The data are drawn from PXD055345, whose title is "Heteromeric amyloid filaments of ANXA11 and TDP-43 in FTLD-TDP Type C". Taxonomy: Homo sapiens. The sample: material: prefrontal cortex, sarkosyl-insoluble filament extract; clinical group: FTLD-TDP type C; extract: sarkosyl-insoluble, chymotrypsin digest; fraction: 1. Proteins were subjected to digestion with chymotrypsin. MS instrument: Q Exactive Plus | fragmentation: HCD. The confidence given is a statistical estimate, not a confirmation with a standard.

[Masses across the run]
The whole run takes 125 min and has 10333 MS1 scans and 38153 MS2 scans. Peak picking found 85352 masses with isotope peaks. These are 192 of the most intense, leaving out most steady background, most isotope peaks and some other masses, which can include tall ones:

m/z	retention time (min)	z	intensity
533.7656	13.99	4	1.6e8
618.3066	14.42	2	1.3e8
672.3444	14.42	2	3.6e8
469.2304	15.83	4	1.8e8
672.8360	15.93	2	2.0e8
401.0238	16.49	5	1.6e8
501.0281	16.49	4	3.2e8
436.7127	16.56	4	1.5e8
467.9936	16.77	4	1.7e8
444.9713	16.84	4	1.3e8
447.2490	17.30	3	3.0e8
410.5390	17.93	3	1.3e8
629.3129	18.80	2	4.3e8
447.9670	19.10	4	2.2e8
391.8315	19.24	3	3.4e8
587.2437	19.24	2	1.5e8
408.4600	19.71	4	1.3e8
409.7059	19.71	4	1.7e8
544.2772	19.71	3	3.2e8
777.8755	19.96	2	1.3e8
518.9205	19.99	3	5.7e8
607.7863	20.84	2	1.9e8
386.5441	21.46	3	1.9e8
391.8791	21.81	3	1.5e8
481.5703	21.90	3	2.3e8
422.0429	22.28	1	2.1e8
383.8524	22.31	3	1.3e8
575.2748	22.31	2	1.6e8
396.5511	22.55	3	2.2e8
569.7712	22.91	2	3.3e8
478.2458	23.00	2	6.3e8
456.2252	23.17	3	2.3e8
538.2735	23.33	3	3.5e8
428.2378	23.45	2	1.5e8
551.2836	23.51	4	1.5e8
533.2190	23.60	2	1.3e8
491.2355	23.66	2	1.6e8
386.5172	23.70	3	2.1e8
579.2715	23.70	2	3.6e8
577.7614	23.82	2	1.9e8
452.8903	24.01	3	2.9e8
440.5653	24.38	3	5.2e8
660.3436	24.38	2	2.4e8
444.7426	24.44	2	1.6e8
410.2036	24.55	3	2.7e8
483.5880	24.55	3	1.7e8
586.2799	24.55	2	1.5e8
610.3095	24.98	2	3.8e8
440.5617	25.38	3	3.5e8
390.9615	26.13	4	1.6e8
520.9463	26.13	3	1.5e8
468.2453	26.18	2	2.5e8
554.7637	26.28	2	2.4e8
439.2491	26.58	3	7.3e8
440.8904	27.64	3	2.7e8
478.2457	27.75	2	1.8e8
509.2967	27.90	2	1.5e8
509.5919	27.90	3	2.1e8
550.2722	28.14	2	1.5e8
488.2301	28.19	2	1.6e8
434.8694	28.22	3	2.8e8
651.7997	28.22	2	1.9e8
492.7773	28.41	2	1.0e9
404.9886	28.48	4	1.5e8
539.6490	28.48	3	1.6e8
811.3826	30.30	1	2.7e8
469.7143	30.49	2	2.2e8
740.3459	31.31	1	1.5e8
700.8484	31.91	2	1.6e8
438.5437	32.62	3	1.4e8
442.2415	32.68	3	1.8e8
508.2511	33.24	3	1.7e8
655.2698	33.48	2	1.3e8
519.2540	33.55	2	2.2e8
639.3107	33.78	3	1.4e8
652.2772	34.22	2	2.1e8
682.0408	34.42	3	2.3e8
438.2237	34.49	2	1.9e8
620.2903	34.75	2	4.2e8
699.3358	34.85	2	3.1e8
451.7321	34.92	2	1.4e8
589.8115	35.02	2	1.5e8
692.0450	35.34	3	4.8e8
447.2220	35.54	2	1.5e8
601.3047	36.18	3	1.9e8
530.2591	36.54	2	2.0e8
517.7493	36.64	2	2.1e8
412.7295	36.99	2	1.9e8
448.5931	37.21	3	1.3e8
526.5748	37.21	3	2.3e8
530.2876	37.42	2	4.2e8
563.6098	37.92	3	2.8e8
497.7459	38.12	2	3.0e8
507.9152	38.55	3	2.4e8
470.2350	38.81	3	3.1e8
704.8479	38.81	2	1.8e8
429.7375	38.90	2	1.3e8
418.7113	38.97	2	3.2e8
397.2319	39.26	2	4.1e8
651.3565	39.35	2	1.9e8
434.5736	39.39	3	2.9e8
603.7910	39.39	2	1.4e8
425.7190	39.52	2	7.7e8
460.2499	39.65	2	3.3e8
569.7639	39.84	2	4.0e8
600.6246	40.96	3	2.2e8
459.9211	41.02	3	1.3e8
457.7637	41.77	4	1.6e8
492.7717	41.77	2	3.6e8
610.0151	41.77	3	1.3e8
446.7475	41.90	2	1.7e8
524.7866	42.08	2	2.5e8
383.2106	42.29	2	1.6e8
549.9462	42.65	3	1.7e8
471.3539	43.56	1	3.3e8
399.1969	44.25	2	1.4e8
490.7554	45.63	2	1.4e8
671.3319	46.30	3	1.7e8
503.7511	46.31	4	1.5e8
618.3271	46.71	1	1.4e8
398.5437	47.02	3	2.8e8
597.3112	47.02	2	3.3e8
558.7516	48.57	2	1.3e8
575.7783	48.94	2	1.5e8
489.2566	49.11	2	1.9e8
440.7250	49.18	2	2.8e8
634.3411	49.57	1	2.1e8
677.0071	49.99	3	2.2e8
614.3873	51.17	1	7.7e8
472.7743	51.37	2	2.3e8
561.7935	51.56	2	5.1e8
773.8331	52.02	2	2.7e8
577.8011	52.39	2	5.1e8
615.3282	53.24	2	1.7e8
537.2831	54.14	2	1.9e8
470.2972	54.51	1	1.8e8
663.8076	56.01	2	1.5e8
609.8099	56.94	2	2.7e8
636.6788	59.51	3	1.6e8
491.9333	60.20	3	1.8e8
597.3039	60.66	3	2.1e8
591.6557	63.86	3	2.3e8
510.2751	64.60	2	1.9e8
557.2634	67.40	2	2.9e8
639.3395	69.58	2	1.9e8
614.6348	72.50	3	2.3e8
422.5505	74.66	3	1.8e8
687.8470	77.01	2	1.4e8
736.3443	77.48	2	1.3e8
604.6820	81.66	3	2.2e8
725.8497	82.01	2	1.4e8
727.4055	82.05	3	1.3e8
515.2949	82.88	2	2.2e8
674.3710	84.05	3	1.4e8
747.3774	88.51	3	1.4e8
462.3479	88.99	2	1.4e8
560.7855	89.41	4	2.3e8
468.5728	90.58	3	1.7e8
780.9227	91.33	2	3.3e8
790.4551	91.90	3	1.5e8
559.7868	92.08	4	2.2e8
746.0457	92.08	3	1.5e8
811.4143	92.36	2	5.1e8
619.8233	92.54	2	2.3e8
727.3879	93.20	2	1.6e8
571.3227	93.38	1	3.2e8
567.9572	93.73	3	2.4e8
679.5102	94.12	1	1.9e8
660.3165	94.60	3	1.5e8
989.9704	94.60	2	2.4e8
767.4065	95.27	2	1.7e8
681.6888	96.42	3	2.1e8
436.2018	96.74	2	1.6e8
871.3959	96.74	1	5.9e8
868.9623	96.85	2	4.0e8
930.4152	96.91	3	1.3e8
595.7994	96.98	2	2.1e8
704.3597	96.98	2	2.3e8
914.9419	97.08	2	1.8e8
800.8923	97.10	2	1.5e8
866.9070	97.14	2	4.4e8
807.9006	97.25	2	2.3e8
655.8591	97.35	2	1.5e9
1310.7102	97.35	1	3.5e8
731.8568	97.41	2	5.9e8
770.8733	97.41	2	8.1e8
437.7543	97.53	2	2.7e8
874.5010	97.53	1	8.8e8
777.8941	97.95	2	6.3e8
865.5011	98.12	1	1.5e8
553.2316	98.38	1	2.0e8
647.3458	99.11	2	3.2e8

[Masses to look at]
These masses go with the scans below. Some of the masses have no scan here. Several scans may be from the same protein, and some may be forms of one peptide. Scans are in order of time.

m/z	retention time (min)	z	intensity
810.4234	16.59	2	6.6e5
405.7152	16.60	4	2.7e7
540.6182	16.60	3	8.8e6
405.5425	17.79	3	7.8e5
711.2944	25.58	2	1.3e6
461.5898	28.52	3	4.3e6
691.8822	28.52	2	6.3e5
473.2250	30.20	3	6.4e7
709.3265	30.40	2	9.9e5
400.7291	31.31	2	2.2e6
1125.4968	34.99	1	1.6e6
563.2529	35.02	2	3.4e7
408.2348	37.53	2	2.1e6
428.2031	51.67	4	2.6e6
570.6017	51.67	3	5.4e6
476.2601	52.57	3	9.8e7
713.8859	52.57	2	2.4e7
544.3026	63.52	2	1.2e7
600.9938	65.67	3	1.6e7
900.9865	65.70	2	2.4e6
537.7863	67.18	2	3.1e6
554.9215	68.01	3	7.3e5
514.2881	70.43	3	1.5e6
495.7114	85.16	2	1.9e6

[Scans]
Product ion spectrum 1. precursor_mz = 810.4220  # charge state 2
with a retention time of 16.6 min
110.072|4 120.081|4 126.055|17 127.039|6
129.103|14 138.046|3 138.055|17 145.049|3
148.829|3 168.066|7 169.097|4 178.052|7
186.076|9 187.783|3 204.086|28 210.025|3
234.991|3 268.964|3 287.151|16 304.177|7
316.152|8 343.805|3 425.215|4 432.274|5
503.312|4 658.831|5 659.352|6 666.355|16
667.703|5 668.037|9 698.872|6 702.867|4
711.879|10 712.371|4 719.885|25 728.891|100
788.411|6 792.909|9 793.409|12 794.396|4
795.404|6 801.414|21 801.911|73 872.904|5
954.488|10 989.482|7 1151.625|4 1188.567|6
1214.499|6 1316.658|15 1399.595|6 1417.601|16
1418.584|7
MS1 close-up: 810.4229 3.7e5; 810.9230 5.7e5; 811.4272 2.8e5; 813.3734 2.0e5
Marked peaks: y3 +SRY at 425.215 | y6 +LGA at 666.355 | y7 +E at 795.404 | y9 +GH at 989.482 | y11 +AQ at 1188.567 | y12 +K at 1316.658 | y12++ at 658.831 | b2 +FR at 304.177 | b3 +K at 432.274 | b4 +A at 503.312 | b8 at 954.488 | b13++ at 719.885 | b2-NH3 at 287.151 | prec-H2O++ at 801.414 | prec-NH3++ at 801.911 | imm H at 110.072 | imm F at 120.081
Assignment: FRKAQGHELGASRY (confidence 99%)

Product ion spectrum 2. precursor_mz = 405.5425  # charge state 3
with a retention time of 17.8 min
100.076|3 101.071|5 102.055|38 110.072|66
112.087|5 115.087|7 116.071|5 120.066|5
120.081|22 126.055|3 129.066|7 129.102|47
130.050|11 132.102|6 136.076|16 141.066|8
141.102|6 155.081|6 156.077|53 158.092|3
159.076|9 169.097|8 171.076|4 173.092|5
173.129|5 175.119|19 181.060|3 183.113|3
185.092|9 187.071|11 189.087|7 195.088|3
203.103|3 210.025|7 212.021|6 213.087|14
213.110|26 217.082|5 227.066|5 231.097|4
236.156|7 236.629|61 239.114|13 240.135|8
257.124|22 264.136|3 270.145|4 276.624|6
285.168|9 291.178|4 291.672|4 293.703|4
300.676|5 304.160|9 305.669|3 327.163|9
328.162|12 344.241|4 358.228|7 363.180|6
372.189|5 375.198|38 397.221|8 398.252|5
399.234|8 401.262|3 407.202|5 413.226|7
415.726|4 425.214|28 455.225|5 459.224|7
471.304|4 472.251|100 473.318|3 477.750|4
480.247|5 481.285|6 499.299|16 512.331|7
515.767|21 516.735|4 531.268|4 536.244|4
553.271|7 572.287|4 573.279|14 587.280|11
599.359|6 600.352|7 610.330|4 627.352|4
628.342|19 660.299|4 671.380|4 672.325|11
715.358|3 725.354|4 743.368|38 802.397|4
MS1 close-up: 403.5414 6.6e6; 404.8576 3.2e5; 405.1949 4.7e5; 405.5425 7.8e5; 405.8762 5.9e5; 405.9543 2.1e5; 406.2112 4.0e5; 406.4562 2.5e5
Marked peaks: y1 +R at 175.119 | y2 +E at 304.160 | y3 +A at 375.198 | y4 +P at 472.251 | y4++ at 236.629 | y5 +D at 587.280 | y10++ at 572.287 | b2 +AG at 129.066 | b3 +R at 285.168 | b4 +L at 398.252 | b5 +T at 499.299 | b6 +E at 628.342 | b7 +D at 743.368 | b7++ at 372.189 | y1-NH3 at 158.092 | y4-NH3 at 455.225 | b5-H2O at 481.285 | b6-H2O at 610.330 | b6-H2O++ at 305.669 | b7-H2O at 725.354 | b7-H2O++ at 363.180 | a2 at 101.071 | a5 at 471.304 | imm E at 102.055 | imm R-NH3 at 112.087
Assignment: AGRLTEDPAER (confidence 99%)

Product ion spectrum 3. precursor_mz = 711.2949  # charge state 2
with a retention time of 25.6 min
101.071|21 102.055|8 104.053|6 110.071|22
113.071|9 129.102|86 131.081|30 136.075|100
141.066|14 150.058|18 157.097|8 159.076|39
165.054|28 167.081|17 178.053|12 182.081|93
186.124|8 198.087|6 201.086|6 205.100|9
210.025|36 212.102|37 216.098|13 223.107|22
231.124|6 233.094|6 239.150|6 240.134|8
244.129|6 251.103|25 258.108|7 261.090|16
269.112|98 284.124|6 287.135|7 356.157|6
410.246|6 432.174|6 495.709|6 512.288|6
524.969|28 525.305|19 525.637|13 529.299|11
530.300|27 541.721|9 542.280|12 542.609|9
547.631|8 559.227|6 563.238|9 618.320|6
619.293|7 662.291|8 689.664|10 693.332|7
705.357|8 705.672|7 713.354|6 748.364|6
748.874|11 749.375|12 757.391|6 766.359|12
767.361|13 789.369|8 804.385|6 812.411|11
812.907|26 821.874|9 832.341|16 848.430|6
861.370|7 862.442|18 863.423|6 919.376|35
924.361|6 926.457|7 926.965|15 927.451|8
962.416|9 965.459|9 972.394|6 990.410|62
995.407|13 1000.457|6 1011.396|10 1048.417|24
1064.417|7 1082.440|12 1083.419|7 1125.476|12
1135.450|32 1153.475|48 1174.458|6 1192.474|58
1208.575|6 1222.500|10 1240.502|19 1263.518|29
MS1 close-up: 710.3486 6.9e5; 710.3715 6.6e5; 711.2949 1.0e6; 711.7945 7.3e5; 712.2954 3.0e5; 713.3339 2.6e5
Marked peaks: y1 +Y at 182.081 | y2 +S at 269.112 | y3 +Y at 432.174 | y6 +RDE at 832.341 | y7 +S at 919.376 | y8 +E at 1048.417 | y9 +S at 1135.450 | y10 +G at 1192.474 | y11 +A at 1263.518 | b2 +AS at 159.076 | b4 +AG at 287.135 | b9 at 861.370 | b10 +E at 990.410 | b10++ at 495.709 | b11 +Y at 1153.475 | b12 +S at 1240.502 | y2-H2O at 251.103 | y9-H2O++ at 559.227 | y10-H2O at 1174.458 | b2-H2O at 141.066 | b3-H2O at 212.102 | b5-H2O at 356.157 | b10-H2O at 972.394 | b12-H2O at 1222.500 | a2 at 131.081 | a10 at 962.416 | a11 at 1125.476 | SAG-H2O internal at 198.087 | SAG internal at 216.098 | imm E at 102.055 | imm Y at 136.075
Assignment: ASAGSESRDEYSY (confidence 99%)

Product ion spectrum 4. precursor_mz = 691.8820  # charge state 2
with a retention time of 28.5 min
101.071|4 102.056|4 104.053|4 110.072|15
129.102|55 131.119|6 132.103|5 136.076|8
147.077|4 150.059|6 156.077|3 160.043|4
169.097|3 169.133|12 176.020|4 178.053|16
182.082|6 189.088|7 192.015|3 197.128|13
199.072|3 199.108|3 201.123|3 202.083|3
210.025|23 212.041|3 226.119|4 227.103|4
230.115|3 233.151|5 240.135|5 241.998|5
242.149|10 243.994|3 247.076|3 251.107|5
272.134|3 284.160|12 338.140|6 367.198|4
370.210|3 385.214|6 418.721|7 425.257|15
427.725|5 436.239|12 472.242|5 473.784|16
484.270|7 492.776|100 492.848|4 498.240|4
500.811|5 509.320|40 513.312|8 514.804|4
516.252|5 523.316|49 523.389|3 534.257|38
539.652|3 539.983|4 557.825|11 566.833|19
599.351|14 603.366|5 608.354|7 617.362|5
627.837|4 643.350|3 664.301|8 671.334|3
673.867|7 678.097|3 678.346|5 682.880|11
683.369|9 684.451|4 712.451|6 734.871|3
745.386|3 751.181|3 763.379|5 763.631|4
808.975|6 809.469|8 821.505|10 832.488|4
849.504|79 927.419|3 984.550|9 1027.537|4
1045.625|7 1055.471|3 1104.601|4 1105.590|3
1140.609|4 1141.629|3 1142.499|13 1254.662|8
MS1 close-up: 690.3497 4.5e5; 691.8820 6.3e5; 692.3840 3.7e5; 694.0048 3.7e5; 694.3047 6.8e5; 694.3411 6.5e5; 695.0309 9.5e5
Marked peaks: y1 +M at 150.059 | y2 +T at 251.107 | y3 +S at 338.140 | y5 +PV at 534.257 | y9 at 1027.537 | y10 +L at 1140.609 | y11 +N at 1254.662 | y11++ at 627.837 | b6 at 712.451 | b7 +H at 849.504 | b7++ at 425.257 | b8++ +P at 473.784 | b9 +V at 1045.625 | b9++ at 523.316 | b10++ +S at 566.833 | b11++ +T at 617.362 | y5-H2O at 516.252 | b2-NH3 at 226.119 | b7-NH3 at 832.488 | b9-NH3++ at 514.804 | b10-H2O++ at 557.825 | b11-H2O++ at 608.354 | a6 at 684.451 | prec-H2O++ at 682.880 | prec-NH3++ at 683.369 | PVS internal at 284.160 | imm M at 104.053 | imm H at 110.072
Assignment: KNLSRIHPVSTM (confidence 99%)

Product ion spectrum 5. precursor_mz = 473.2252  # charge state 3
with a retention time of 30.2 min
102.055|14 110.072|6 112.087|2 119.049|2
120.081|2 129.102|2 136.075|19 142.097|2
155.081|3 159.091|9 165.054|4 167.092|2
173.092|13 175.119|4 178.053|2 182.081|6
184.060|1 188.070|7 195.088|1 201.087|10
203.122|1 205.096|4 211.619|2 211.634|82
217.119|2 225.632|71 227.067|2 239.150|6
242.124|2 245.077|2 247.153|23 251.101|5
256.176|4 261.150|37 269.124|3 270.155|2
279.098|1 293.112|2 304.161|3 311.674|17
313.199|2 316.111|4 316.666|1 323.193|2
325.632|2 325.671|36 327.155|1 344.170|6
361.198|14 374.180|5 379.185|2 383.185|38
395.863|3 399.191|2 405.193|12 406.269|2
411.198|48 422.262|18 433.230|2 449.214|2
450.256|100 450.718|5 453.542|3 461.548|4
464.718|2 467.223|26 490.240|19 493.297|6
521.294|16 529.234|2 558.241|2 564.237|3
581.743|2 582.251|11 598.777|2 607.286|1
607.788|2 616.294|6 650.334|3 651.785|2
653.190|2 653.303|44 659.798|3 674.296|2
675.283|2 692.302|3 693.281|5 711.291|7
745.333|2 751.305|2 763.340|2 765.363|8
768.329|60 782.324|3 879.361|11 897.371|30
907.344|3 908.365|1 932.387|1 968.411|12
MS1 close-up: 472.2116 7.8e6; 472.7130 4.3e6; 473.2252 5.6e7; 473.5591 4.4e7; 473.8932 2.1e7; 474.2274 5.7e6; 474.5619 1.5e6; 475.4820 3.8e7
Marked peaks: y1 +W at 205.096 | y2 +R at 361.198 | y3 +E at 490.240 | y4 +Y at 653.303 | y4++ at 327.155 | y5 +D at 768.329 | y6 +E at 897.371 | y7 +A at 968.411 | y9++ +GH at 581.743 | y10++ +R at 659.798 | b2 +VR at 256.176 | b3 +G at 313.199 | b4 +H at 450.256 | b4++ at 225.632 | b5 +A at 521.294 | b5++ at 261.150 | b6 +E at 650.334 | b6++ at 325.671 | b7 +D at 765.363 | b7++ at 383.185 | b8++ +Y at 464.718 | b9++ +E at 529.234 | b10++ +R at 607.286 | y2-NH3 at 344.170 | y5-NH3 at 751.305 | y6-H2O at 879.361 | b2-NH3 at 239.150 | b2-NH3++ at 120.081 | b4-NH3 at 433.230 | b4-NH3++ at 217.119 | b6-H2O++ at 316.666 | b7-H2O++ at 374.180 | b10-NH3++ at 598.777 | a4 at 422.262 | a5 at 493.297 | prec-H2O+++ at 467.223 | GH-CO internal at 167.092 | AE-CO internal at 173.092 | GH internal at 195.088 | AE internal at 201.087 | ED-H2O internal at 227.067 | ED internal at 245.077 | DY-CO internal at 251.101 | DY internal at 279.098 | YE internal at 293.112 | AED internal at 316.111 | YER internal at 449.214 | DYER internal at 564.237 | imm E at 102.055 | imm H at 110.072 | imm R-NH3 at 112.087 | imm Y at 136.075 | imm W at 159.091 | b10++ 13C at 607.788
Assignment: VRGHAEDYERW (confidence 99%)

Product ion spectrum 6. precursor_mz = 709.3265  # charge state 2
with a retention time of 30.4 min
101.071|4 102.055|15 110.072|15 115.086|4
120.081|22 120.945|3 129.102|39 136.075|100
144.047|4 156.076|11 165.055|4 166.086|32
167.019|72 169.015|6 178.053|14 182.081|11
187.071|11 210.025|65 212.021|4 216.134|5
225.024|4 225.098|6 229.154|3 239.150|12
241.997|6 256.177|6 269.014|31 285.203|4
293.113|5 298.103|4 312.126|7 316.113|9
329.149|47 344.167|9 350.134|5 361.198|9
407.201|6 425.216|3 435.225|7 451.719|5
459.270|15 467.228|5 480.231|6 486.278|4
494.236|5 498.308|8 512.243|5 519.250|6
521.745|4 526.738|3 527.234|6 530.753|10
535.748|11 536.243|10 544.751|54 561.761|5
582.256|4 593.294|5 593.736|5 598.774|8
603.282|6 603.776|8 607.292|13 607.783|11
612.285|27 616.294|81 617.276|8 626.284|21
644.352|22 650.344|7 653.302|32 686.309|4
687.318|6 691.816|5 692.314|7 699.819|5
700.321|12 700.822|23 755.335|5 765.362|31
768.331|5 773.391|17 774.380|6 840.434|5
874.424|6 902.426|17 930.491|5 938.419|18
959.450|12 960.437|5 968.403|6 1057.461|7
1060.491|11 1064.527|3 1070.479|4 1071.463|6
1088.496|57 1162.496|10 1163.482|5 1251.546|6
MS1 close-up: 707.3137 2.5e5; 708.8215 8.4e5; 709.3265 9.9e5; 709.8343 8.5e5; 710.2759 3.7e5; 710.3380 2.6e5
The same neutral mass as scan 5, at another charge and at about the same time. Recurring here: that scan's b2, b6, b7, b10++, y2, y4, y5 and y7.
Marked peaks: y2 +RW at 361.198 | y4 +YE at 653.302 | y5 +D at 768.331 | y7 +AE at 968.403 | y9 +GH at 1162.496 | b2 +VR at 256.177 | b6 at 650.344 | b7 +D at 765.362 | b9 +YE at 1057.461 | b10++ +R at 607.292 | y2-NH3 at 344.167 | b2-NH3 at 239.150 | b10-NH3++ at 598.774 | a3 at 285.203 | prec-H2O++ at 700.321 | prec-NH3++ at 700.822 | AED-H2O internal at 298.103 | AED internal at 316.113 | imm E at 102.055 | imm H at 110.072 | imm Y at 136.075
Assignment: VRGHAEDYERW (confidence 90%)

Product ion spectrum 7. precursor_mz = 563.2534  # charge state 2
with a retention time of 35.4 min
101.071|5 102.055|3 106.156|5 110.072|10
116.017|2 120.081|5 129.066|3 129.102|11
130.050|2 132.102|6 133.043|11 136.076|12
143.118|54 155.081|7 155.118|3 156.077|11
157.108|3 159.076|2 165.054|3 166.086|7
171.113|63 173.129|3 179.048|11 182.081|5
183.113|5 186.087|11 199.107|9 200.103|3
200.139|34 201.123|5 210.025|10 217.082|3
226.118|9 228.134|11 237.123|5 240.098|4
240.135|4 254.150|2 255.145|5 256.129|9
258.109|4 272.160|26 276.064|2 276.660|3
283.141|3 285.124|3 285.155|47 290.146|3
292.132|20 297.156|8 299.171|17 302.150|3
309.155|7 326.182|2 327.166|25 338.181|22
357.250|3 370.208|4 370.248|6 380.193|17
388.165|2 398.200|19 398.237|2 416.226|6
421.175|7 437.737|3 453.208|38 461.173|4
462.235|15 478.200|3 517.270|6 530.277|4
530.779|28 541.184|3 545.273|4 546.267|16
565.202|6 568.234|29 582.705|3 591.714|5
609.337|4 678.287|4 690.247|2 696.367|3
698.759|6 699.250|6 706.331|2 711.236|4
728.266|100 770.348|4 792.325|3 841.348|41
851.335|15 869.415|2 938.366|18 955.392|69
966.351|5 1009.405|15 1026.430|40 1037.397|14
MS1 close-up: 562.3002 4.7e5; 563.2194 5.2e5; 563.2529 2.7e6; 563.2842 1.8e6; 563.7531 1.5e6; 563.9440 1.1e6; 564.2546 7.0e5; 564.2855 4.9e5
Marked peaks: y1 +Y at 182.081 | y2 +R at 338.181 | y3 +D at 453.208 | y4 +D at 568.234 | y5 +C[Carbamidomethyl] at 728.266 | y6 +L at 841.348 | y6++ at 421.175 | y7 +N at 955.392 | y7++ at 478.200 | y8 +A at 1026.430 | b2 +VA at 171.113 | b3 +N at 285.155 | b4 +L at 398.237 | y5-NH3 at 711.236 | y7-NH3 at 938.366 | y8-NH3 at 1009.405 | a2 at 143.118 | AN internal at 186.087 | NL-CO internal at 200.139 | NL internal at 228.134 | C[Carbamidomethyl]D internal at 276.064 | ANL internal at 299.171 | NLC[Carbamidomethyl] internal at 388.165 | imm C(cam) at 133.043 | imm Y at 136.076
Assignment: VANLC[Carbamidomethyl]DDRY (confidence 99%)

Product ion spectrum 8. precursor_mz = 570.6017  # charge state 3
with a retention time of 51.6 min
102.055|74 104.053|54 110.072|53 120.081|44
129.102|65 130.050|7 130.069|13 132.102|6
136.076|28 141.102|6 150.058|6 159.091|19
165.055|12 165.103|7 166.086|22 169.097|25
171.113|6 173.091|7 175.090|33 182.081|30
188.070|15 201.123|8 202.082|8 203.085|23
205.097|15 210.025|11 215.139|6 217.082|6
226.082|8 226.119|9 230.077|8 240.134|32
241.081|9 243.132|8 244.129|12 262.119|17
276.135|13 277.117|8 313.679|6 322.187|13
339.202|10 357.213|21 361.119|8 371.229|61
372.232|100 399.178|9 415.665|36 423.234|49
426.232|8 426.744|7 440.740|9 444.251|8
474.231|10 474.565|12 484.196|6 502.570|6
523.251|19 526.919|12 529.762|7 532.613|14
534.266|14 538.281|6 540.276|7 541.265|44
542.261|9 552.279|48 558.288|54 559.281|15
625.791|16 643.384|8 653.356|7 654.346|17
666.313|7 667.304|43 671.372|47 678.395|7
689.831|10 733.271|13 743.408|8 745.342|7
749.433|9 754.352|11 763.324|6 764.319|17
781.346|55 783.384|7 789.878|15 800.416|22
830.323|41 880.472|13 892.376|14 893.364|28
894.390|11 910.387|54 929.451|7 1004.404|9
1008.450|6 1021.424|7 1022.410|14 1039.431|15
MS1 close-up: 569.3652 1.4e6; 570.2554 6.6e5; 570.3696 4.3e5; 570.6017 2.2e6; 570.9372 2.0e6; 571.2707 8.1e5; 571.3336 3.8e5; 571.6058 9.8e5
Marked peaks: y1 +W at 205.097 | y2 +G at 262.119 | y3 +H at 399.178 | y6 +SSC[Carbamidomethyl] at 733.271 | y7 +P at 830.323 | y7++ at 415.665 | y8++ +H at 484.196 | y11++ +LGI at 625.791 | y12++ +K at 689.831 | y13++ +E at 754.352 | y14++ +A at 789.878 | y14+++ at 526.919 | b2 +MA at 203.085 | b7 at 743.408 | b8 +H at 880.472 | b8++ at 440.740 | a2 at 175.090 | EKL internal at 371.229 | imm E at 102.055 | imm M at 104.053 | imm H at 110.072 | imm W at 159.091
Assignment: MAEKLGIHPSSC[Carbamidomethyl]HGW (confidence 99%)
Likely interfering peptide: KDISNLEENDETRF/3 at m/z 570.60, with y1 at 166.086 | b2 at 244.129 | y2 at 322.187 | b3 at 357.213 | y3 at 423.234 | y4 at 552.279 | b5 at 558.288 | y5 at 667.304 | b6 at 671.372 | y6 at 781.346 | b7 at 800.416 | y7 at 910.387 | b8 at 929.451 | y8 at 1039.431

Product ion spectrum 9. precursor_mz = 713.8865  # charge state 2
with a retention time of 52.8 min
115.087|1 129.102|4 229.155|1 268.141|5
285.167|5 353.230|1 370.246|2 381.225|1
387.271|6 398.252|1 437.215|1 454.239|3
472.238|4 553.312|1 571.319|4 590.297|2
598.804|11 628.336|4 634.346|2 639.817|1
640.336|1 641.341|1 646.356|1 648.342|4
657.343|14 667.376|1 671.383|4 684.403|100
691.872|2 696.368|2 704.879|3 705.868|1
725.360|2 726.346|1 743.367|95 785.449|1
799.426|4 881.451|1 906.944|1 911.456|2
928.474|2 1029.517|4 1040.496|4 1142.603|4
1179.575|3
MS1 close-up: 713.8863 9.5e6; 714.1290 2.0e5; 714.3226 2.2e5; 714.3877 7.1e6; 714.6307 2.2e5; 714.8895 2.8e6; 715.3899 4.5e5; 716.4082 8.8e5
Compared with scan 2, the neutral mass is about 212.15 Da heavier. Recurring here: that scan's b3, b4, b6 and b7. Shifted by that mass: scan 2's y1 to 387.271 (y3 here), y4 to 684.403 (y6 here), y5 to 799.426 (y7 here).
Marked peaks: y3 +RVL at 387.271 | y6 +PAE at 684.403 | y7 +D at 799.426 | y8 +E at 928.474 | y9 +T at 1029.517 | y10 +L at 1142.603 | b3 +AGR at 285.167 | b4 +L at 398.252 | b6 +TE at 628.336 | b7 +D at 743.367 | b9 +PA at 911.456 | b10 +E at 1040.496 | b11++ +R at 598.804 | b12++ +V at 648.342 | y3-NH3 at 370.246 | y6-NH3 at 667.376 | y11-NH3++ at 641.341 | b3-NH3 at 268.141 | b4-NH3 at 381.225 | b7-H2O at 725.360 | b7-NH3 at 726.346 | b11-NH3 at 1179.575 | b11-NH3++ at 590.297 | b12-NH3++ at 639.817 | prec-H2O++ at 704.879 | PAER internal at 454.239 | PAERV internal at 553.312
Assignment: AGRLTEDPAERVL (confidence 99%)

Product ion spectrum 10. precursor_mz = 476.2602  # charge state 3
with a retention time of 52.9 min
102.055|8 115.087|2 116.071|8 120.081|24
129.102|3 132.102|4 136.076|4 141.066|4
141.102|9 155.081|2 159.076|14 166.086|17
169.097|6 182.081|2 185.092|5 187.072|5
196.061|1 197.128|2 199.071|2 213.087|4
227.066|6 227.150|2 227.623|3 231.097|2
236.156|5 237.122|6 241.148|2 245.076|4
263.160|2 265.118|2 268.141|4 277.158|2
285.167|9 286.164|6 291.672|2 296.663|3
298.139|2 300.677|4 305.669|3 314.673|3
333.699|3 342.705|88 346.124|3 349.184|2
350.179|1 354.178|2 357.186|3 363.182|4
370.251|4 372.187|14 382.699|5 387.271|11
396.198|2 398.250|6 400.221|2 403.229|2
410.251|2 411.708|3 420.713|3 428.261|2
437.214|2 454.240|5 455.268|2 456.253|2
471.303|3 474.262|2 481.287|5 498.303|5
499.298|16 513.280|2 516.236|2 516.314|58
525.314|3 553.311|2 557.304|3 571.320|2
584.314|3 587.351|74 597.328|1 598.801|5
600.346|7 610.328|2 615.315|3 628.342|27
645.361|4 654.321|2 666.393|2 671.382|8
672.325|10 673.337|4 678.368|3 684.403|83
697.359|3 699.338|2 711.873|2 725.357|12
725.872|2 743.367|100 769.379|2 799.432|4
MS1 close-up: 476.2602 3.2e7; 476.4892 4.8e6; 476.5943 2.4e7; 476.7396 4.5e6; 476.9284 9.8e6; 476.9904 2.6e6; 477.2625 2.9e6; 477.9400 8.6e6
Same neutral mass as scan 9, at another charge and at about the same time. Shared peaks include scan 9's b3, b4, b6, b7, b11++, y3, y6 and y7.
Marked peaks: y1 +L at 132.102 | y3 +RV at 387.271 | y4 +E at 516.314 | y5 +A at 587.351 | y6 +P at 684.403 | y6++ at 342.705 | y7 +D at 799.432 | y7++ at 400.221 | y12++ at 678.368 | b3 +AGR at 285.167 | b4 +L at 398.250 | b5 +T at 499.298 | b6 +E at 628.342 | b6++ at 314.673 | b7 +D at 743.367 | b7++ at 372.187 | b8++ +P at 420.713 | b11++ +AER at 598.801 | y4-H2O at 498.303 | y6-H2O at 666.393 | y6-H2O++ at 333.699 | b3-NH3 at 268.141 | b5-H2O at 481.287 | b5-H2O++ at 241.148 | b6-H2O at 610.328 | b6-H2O++ at 305.669 | b7-H2O at 725.357 | b7-H2O++ at 363.182 | b8-H2O++ at 411.708 | a5 at 471.303 | a6 at 600.346 | PA-CO internal at 141.102 | PA internal at 169.097 | DP-CO internal at 185.092 | DP internal at 213.087 | ED-H2O internal at 227.066 | TE internal at 231.097 | ED internal at 245.076 | PAE internal at 298.139 | TED internal at 346.124 | AER internal at 357.186 | GRLT internal at 428.261 | PAER internal at 454.240 | AERV internal at 456.253 | PAERV internal at 553.311 | imm E at 102.055
Assignment: AGRLTEDPAERVL (confidence 99%)

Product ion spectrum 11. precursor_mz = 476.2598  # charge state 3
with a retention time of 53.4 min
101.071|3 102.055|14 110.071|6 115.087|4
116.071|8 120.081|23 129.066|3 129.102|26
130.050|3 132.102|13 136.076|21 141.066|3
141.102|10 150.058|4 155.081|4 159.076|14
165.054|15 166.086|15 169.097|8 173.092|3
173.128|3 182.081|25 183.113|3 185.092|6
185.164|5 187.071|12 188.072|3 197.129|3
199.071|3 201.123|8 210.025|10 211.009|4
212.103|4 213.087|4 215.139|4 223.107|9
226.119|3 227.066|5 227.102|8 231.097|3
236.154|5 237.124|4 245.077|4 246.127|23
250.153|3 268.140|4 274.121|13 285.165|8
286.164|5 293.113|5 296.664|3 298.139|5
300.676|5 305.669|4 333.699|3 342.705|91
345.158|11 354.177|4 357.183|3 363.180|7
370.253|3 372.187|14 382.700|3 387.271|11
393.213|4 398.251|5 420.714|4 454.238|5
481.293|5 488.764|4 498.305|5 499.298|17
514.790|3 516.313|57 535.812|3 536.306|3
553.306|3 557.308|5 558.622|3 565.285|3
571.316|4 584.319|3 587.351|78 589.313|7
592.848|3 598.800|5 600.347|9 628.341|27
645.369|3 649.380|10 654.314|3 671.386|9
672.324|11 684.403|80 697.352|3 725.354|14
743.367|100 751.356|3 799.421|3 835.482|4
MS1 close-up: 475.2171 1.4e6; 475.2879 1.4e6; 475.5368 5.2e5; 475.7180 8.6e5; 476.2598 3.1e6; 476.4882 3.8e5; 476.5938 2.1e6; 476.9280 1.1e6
The same neutral mass as scan 9, in a different charge state. Recurring here: scan 9's b3, b4, b6, b7, b11++, y3 and y6.
Marked peaks: y1 +L at 132.102 | y3 +RV at 387.271 | y4 +E at 516.313 | y5 +A at 587.351 | y6 +P at 684.403 | y6++ at 342.705 | b2 +AG at 129.066 | b3 +R at 285.165 | b4 +L at 398.251 | b5 +T at 499.298 | b5++ at 250.153 | b6 +E at 628.341 | b7 +D at 743.367 | b7++ at 372.187 | b8++ +P at 420.714 | b11++ +AER at 598.800 | y4-H2O at 498.305 | y6-H2O++ at 333.699 | b3-NH3 at 268.140 | b5-H2O at 481.293 | b6-H2O++ at 305.669 | b7-H2O at 725.354 | b7-H2O++ at 363.180 | a2 at 101.071 | a4 at 370.253 | a6 at 600.347 | PA-CO internal at 141.102 | PA internal at 169.097 | DP-CO internal at 185.092 | LT-H2O internal at 197.129 | DP internal at 213.087 | LT internal at 215.139 | ED-H2O internal at 227.066 | TE internal at 231.097 | ED internal at 245.077 | PAE internal at 298.139 | PAER internal at 454.238 | PAERV internal at 553.306 | imm E at 102.055
Assignment: AGRLTEDPAERVL (confidence 99%)

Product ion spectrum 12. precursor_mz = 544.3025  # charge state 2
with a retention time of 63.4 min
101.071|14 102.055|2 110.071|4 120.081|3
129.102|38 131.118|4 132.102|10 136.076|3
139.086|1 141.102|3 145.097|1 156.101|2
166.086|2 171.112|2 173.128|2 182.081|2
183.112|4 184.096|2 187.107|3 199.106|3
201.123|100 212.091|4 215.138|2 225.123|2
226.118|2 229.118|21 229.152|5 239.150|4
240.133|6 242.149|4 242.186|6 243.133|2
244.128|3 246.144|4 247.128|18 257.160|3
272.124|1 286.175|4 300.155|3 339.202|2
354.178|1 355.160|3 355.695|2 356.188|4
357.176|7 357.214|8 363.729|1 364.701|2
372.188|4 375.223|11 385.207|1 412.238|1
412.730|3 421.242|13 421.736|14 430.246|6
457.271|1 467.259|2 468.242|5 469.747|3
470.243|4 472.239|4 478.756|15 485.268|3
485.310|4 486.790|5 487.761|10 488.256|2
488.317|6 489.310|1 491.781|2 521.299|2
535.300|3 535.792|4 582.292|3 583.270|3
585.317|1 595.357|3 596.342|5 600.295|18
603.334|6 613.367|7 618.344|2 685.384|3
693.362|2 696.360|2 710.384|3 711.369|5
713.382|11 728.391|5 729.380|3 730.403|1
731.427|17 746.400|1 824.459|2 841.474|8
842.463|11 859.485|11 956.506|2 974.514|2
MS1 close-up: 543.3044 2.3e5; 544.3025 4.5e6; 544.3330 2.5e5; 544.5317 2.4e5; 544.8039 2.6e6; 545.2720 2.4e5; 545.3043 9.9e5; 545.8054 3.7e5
Marked peaks: y1 +L at 132.102 | y2 +D at 247.128 | y3 +K at 375.223 | y5 +DL at 603.334 | y6 +K at 731.427 | y7 +Q at 859.485 | y7++ at 430.246 | y8++ +I at 486.790 | b2 +DI at 229.118 | b3 +Q at 357.176 | b4 +K at 485.268 | b5 +D at 600.295 | b6 +L at 713.382 | b7 +K at 841.474 | b7++ at 421.242 | b8 +D at 956.506 | b8++ at 478.756 | y3-H2O at 357.214 | y5-H2O at 585.317 | y7-NH3 at 842.463 | y7-NH3++ at 421.736 | b4-H2O at 467.259 | b4-NH3 at 468.242 | b5-H2O at 582.292 | b5-NH3 at 583.270 | b6-NH3 at 696.360 | b7-H2O++ at 412.238 | b7-NH3++ at 412.730 | b8-H2O++ at 469.747 | b8-NH3++ at 470.243 | a2 at 201.123 | a6 at 685.384 | prec-H2O++ at 535.300 | prec-NH3++ at 535.792 | IQ internal at 242.149 | LK internal at 242.186 | KD internal at 244.128 | QK internal at 257.160 | QKD internal at 372.188 | DLKD internal at 472.239 | KDLK internal at 485.310 | imm Q at 101.071
Assignment: DIQKDLKDL (confidence 99%)

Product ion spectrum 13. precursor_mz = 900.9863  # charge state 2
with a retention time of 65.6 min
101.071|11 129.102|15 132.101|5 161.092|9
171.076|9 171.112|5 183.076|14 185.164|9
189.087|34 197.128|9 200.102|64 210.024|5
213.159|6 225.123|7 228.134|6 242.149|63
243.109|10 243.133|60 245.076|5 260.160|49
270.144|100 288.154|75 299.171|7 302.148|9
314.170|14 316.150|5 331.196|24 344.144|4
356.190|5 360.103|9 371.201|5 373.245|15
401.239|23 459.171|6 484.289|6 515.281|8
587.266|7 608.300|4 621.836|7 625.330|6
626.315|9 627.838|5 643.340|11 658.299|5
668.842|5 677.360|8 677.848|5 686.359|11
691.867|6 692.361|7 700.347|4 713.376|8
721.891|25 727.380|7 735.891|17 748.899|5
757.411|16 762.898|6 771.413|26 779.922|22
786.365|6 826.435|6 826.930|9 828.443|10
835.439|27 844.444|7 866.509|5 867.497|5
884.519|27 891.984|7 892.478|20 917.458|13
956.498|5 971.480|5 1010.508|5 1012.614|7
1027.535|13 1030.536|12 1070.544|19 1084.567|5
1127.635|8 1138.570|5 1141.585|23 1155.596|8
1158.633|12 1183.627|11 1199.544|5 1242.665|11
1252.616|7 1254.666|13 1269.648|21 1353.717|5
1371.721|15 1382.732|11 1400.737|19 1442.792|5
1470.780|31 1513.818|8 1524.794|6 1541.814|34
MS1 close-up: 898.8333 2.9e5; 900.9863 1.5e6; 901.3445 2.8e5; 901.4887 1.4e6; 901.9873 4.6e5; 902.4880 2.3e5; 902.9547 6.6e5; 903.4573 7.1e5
Marked peaks: y1 +L at 132.101 | y2 +Q at 260.160 | y3 +A at 331.196 | y8 at 917.458 | y9 +L at 1030.536 | y10 +K at 1158.633 | y12 +NQ at 1400.737 | y13 +I at 1513.818 | y13++ at 757.411 | b2 +TS at 189.087 | b3 +V at 288.154 | b4 +I at 401.239 | b5 +N at 515.281 | b6 +Q at 643.340 | b8 +KL at 884.519 | b9 +K at 1012.614 | b10 +D at 1127.635 | b11 +D at 1242.665 | b11++ at 621.836 | b12++ +E at 686.359 | b13 +V at 1470.780 | b13++ at 735.891 | b14 +A at 1541.814 | b14++ at 771.413 | b15++ +Q at 835.439 | y2-H2O at 242.149 | y2-NH3 at 243.133 | y3-NH3 at 314.170 | y12-H2O at 1382.732 | y12-H2O++ at 691.867 | y12-NH3++ at 692.361 | y13-NH3++ at 748.899 | b2-H2O at 171.076 | b3-H2O at 270.144 | b6-H2O at 625.330 | b6-NH3 at 626.315 | b8-H2O at 866.509 | b8-NH3 at 867.497 | b12-NH3++ at 677.848 | b13-NH3++ at 727.380 | b14-NH3 at 1524.794 | b14-NH3++ at 762.898 | b15-H2O++ at 826.435 | b15-NH3++ at 826.930 | a2 at 161.092 | a4 at 373.245 | prec-H2O++ at 891.984 | prec-NH3++ at 892.478 | VA internal at 171.112 | VI-CO internal at 185.164 | AQ internal at 200.102 | VI internal at 213.159 | IN internal at 228.134 | NQ internal at 243.109 | DE internal at 245.076 | VAQ internal at 299.171 | DEV internal at 344.144 | INQ internal at 356.190 | DDE internal at 360.103 | NQK internal at 371.201 | DDEV internal at 459.171 | INQK internal at 484.289 | imm Q at 101.071
Assignment: TSVINQKLKDDEVAQL (confidence 99%)

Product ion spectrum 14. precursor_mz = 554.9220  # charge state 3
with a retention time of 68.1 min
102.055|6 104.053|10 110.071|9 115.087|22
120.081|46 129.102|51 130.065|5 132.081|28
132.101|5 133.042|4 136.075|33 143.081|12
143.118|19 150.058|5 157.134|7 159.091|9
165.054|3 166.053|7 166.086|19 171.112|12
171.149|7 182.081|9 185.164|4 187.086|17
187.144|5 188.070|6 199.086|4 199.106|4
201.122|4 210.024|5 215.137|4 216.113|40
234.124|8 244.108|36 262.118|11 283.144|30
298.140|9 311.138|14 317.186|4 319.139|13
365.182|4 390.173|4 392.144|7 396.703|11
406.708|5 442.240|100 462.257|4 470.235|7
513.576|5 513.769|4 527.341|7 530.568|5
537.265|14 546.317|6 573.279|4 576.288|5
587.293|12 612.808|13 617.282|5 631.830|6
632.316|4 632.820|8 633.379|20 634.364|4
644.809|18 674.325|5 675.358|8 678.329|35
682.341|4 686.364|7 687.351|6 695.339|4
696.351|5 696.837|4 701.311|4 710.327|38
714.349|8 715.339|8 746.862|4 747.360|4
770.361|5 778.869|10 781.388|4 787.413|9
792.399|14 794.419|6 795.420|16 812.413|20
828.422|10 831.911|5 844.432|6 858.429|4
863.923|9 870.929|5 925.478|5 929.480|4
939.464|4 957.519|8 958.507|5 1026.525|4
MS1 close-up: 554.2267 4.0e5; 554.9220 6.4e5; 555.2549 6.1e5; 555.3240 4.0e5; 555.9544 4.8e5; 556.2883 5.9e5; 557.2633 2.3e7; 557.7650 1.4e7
Marked peaks: y4 at 546.317 | y5 +E at 675.358 | y6 +H at 812.413 | y6++ at 406.708 | y8++ +TI at 513.769 | y9++ +M[Oxidation] at 587.293 | y10++ +D at 644.809 | y11++ +M at 710.327 | b2 +GW at 244.108 | y1-H2O at 187.086 | y10-CH4SO++ at 612.808 | y11-CH4SO++ at 678.329 | a2 at 216.113 | imm E at 102.055 | imm M at 104.053 | imm H at 110.071 | imm W at 159.091
Assignment: GWMDM[Oxidation]TIHEGKRW (confidence 99%)

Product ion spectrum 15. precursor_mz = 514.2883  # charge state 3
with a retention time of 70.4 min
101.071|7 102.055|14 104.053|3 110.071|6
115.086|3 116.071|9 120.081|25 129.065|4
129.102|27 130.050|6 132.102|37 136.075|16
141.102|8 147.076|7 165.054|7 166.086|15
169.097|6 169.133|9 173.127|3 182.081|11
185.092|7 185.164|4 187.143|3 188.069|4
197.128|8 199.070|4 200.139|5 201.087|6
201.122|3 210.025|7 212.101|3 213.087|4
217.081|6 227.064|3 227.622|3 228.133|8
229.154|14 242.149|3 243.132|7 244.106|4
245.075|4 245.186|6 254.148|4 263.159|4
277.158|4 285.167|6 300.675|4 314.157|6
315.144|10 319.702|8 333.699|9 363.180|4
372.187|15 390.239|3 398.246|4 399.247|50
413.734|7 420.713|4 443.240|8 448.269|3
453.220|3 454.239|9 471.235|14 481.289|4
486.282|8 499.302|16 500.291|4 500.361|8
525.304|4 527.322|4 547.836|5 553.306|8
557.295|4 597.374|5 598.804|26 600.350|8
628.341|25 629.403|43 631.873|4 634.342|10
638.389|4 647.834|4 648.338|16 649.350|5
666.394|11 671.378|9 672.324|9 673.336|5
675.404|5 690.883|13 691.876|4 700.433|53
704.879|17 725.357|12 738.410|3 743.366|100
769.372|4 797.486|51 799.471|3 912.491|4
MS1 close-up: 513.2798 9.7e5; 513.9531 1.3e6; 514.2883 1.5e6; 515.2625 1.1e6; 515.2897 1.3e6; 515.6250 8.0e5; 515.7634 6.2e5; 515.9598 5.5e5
Marked peaks: y1 +L at 132.102 | y2 +L at 245.186 | y5 +ERV at 629.403 | y6 +A at 700.433 | y7 +P at 797.486 | y7++ at 399.247 | b2 +AG at 129.065 | b3 +R at 285.167 | b4 +L at 398.246 | b5 +T at 499.302 | b6 +E at 628.341 | b7 +D at 743.366 | b7++ at 372.187 | b8++ +P at 420.713 | b11++ +AER at 598.804 | b12++ +V at 648.338 | b13++ +L at 704.879 | y7-H2O++ at 390.239 | b5-H2O at 481.289 | b7-H2O at 725.357 | b7-H2O++ at 363.180 | a2 at 101.071 | PA-CO internal at 141.102 | PA internal at 169.097 | DP-CO internal at 185.092 | AE internal at 201.087 | DP internal at 213.087 | ED-CO internal at 217.081 | ED-H2O internal at 227.064 | ED internal at 245.075 | PAER internal at 454.239 | PAERV internal at 553.306 | PAERVL internal at 666.394 | imm E at 102.055
Assignment: AGRLTEDPAERVLL selected as M+1 (confidence 99%)

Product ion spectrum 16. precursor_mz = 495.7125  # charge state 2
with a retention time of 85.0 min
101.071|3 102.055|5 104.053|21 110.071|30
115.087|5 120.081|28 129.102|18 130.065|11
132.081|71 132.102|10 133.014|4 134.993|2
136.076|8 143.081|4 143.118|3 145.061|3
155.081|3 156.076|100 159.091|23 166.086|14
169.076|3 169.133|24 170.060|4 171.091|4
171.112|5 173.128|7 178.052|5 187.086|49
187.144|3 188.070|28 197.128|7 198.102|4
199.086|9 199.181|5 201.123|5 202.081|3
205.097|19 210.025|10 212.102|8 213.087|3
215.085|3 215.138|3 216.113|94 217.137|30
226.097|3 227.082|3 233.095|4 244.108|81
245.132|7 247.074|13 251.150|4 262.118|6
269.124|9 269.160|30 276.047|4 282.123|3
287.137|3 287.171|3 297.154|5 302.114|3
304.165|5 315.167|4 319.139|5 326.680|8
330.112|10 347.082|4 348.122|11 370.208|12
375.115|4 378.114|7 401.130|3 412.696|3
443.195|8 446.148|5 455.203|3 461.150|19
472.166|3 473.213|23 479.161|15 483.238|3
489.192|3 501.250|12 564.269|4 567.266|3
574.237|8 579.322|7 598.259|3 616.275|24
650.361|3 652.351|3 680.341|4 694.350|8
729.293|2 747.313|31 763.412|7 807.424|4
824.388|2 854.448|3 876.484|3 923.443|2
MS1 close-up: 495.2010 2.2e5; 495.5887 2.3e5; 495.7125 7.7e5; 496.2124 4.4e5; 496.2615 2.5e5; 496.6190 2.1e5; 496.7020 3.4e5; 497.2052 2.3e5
Marked peaks: y1 +H at 156.076 | y2 +I at 269.160 | y3 +T at 370.208 | y4 +M at 501.250 | y5 +D at 616.275 | y6 +M at 747.313 | b2 +GW at 244.108 | y2-H2O at 251.150 | y4-H2O at 483.238 | y5-H2O at 598.259 | b2-H2O at 226.097 | b4-H2O at 472.166 | a2 at 216.113 | TI-CO internal at 187.144 | TI-H2O internal at 197.128 | MT-H2O internal at 215.085 | TI internal at 215.138 | MT internal at 233.095 | MD internal at 247.074 | DMT-H2O internal at 330.112 | DMT internal at 348.122 | MDM internal at 378.114 | MDMT internal at 479.161 | imm M at 104.053 | imm H at 110.071 | imm W at 159.091
Assignment: GWMDMTIH (confidence 99%)

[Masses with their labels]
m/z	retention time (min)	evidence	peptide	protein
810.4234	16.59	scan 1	FRKAQGHELGASRY	CHDH
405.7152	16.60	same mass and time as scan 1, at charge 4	FRKAQGHELGASRY	CHDH
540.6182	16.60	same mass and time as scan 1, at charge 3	FRKAQGHELGASRY	CHDH
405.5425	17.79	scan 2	AGRLTEDPAER	CHDH
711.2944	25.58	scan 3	ASAGSESRDEYSY	CHDH
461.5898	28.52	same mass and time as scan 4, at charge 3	KNLSRIHPVSTM	LDHB
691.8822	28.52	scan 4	KNLSRIHPVSTM	LDHB
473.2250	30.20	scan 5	VRGHAEDYERW	CHDH
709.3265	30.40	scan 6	VRGHAEDYERW	CHDH
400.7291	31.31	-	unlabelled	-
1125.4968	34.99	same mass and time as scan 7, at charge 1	VANLC[Carbamidomethyl]DDRY	CHDH
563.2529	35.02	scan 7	VANLC[Carbamidomethyl]DDRY	CHDH
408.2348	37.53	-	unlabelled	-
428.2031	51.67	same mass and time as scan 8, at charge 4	MAEKLGIHPSSC[Carbamidomethyl]HGW	LDHB
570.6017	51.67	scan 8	MAEKLGIHPSSC[Carbamidomethyl]HGW	LDHB
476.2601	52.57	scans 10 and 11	AGRLTEDPAERVL	CHDH
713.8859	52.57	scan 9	AGRLTEDPAERVL	CHDH
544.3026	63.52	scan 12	DIQKDLKDL	LDHB
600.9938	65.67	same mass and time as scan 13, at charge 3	TSVINQKLKDDEVAQL	LDHB
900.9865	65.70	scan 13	TSVINQKLKDDEVAQL	LDHB
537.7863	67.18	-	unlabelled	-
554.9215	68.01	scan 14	GWMDM[Oxidation]TIHEGKRW	CHDH
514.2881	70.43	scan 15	AGRLTEDPAERVLL selected as M+1	CHDH
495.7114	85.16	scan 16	GWMDMTIH	CHDH

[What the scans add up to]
- Scans 1, 2, 3, 5, 6, 7, 9, 10, 11, 14, 15 and 16: 9 peptides of Choline dehydrogenase, mitochondrial (CHDH, Q8NE62). These scans cover residues 31-43, 56-69, 95-103, 140-150, 167-180 and 226-238 of its 594 residues.
- Scans 4, 8, 12 and 13: 4 peptides of L-lactate dehydrogenase B chain (LDHB, P07195). These scans cover residues 175-189, 266-277, 302-317 and 326-334 of its 334 residues.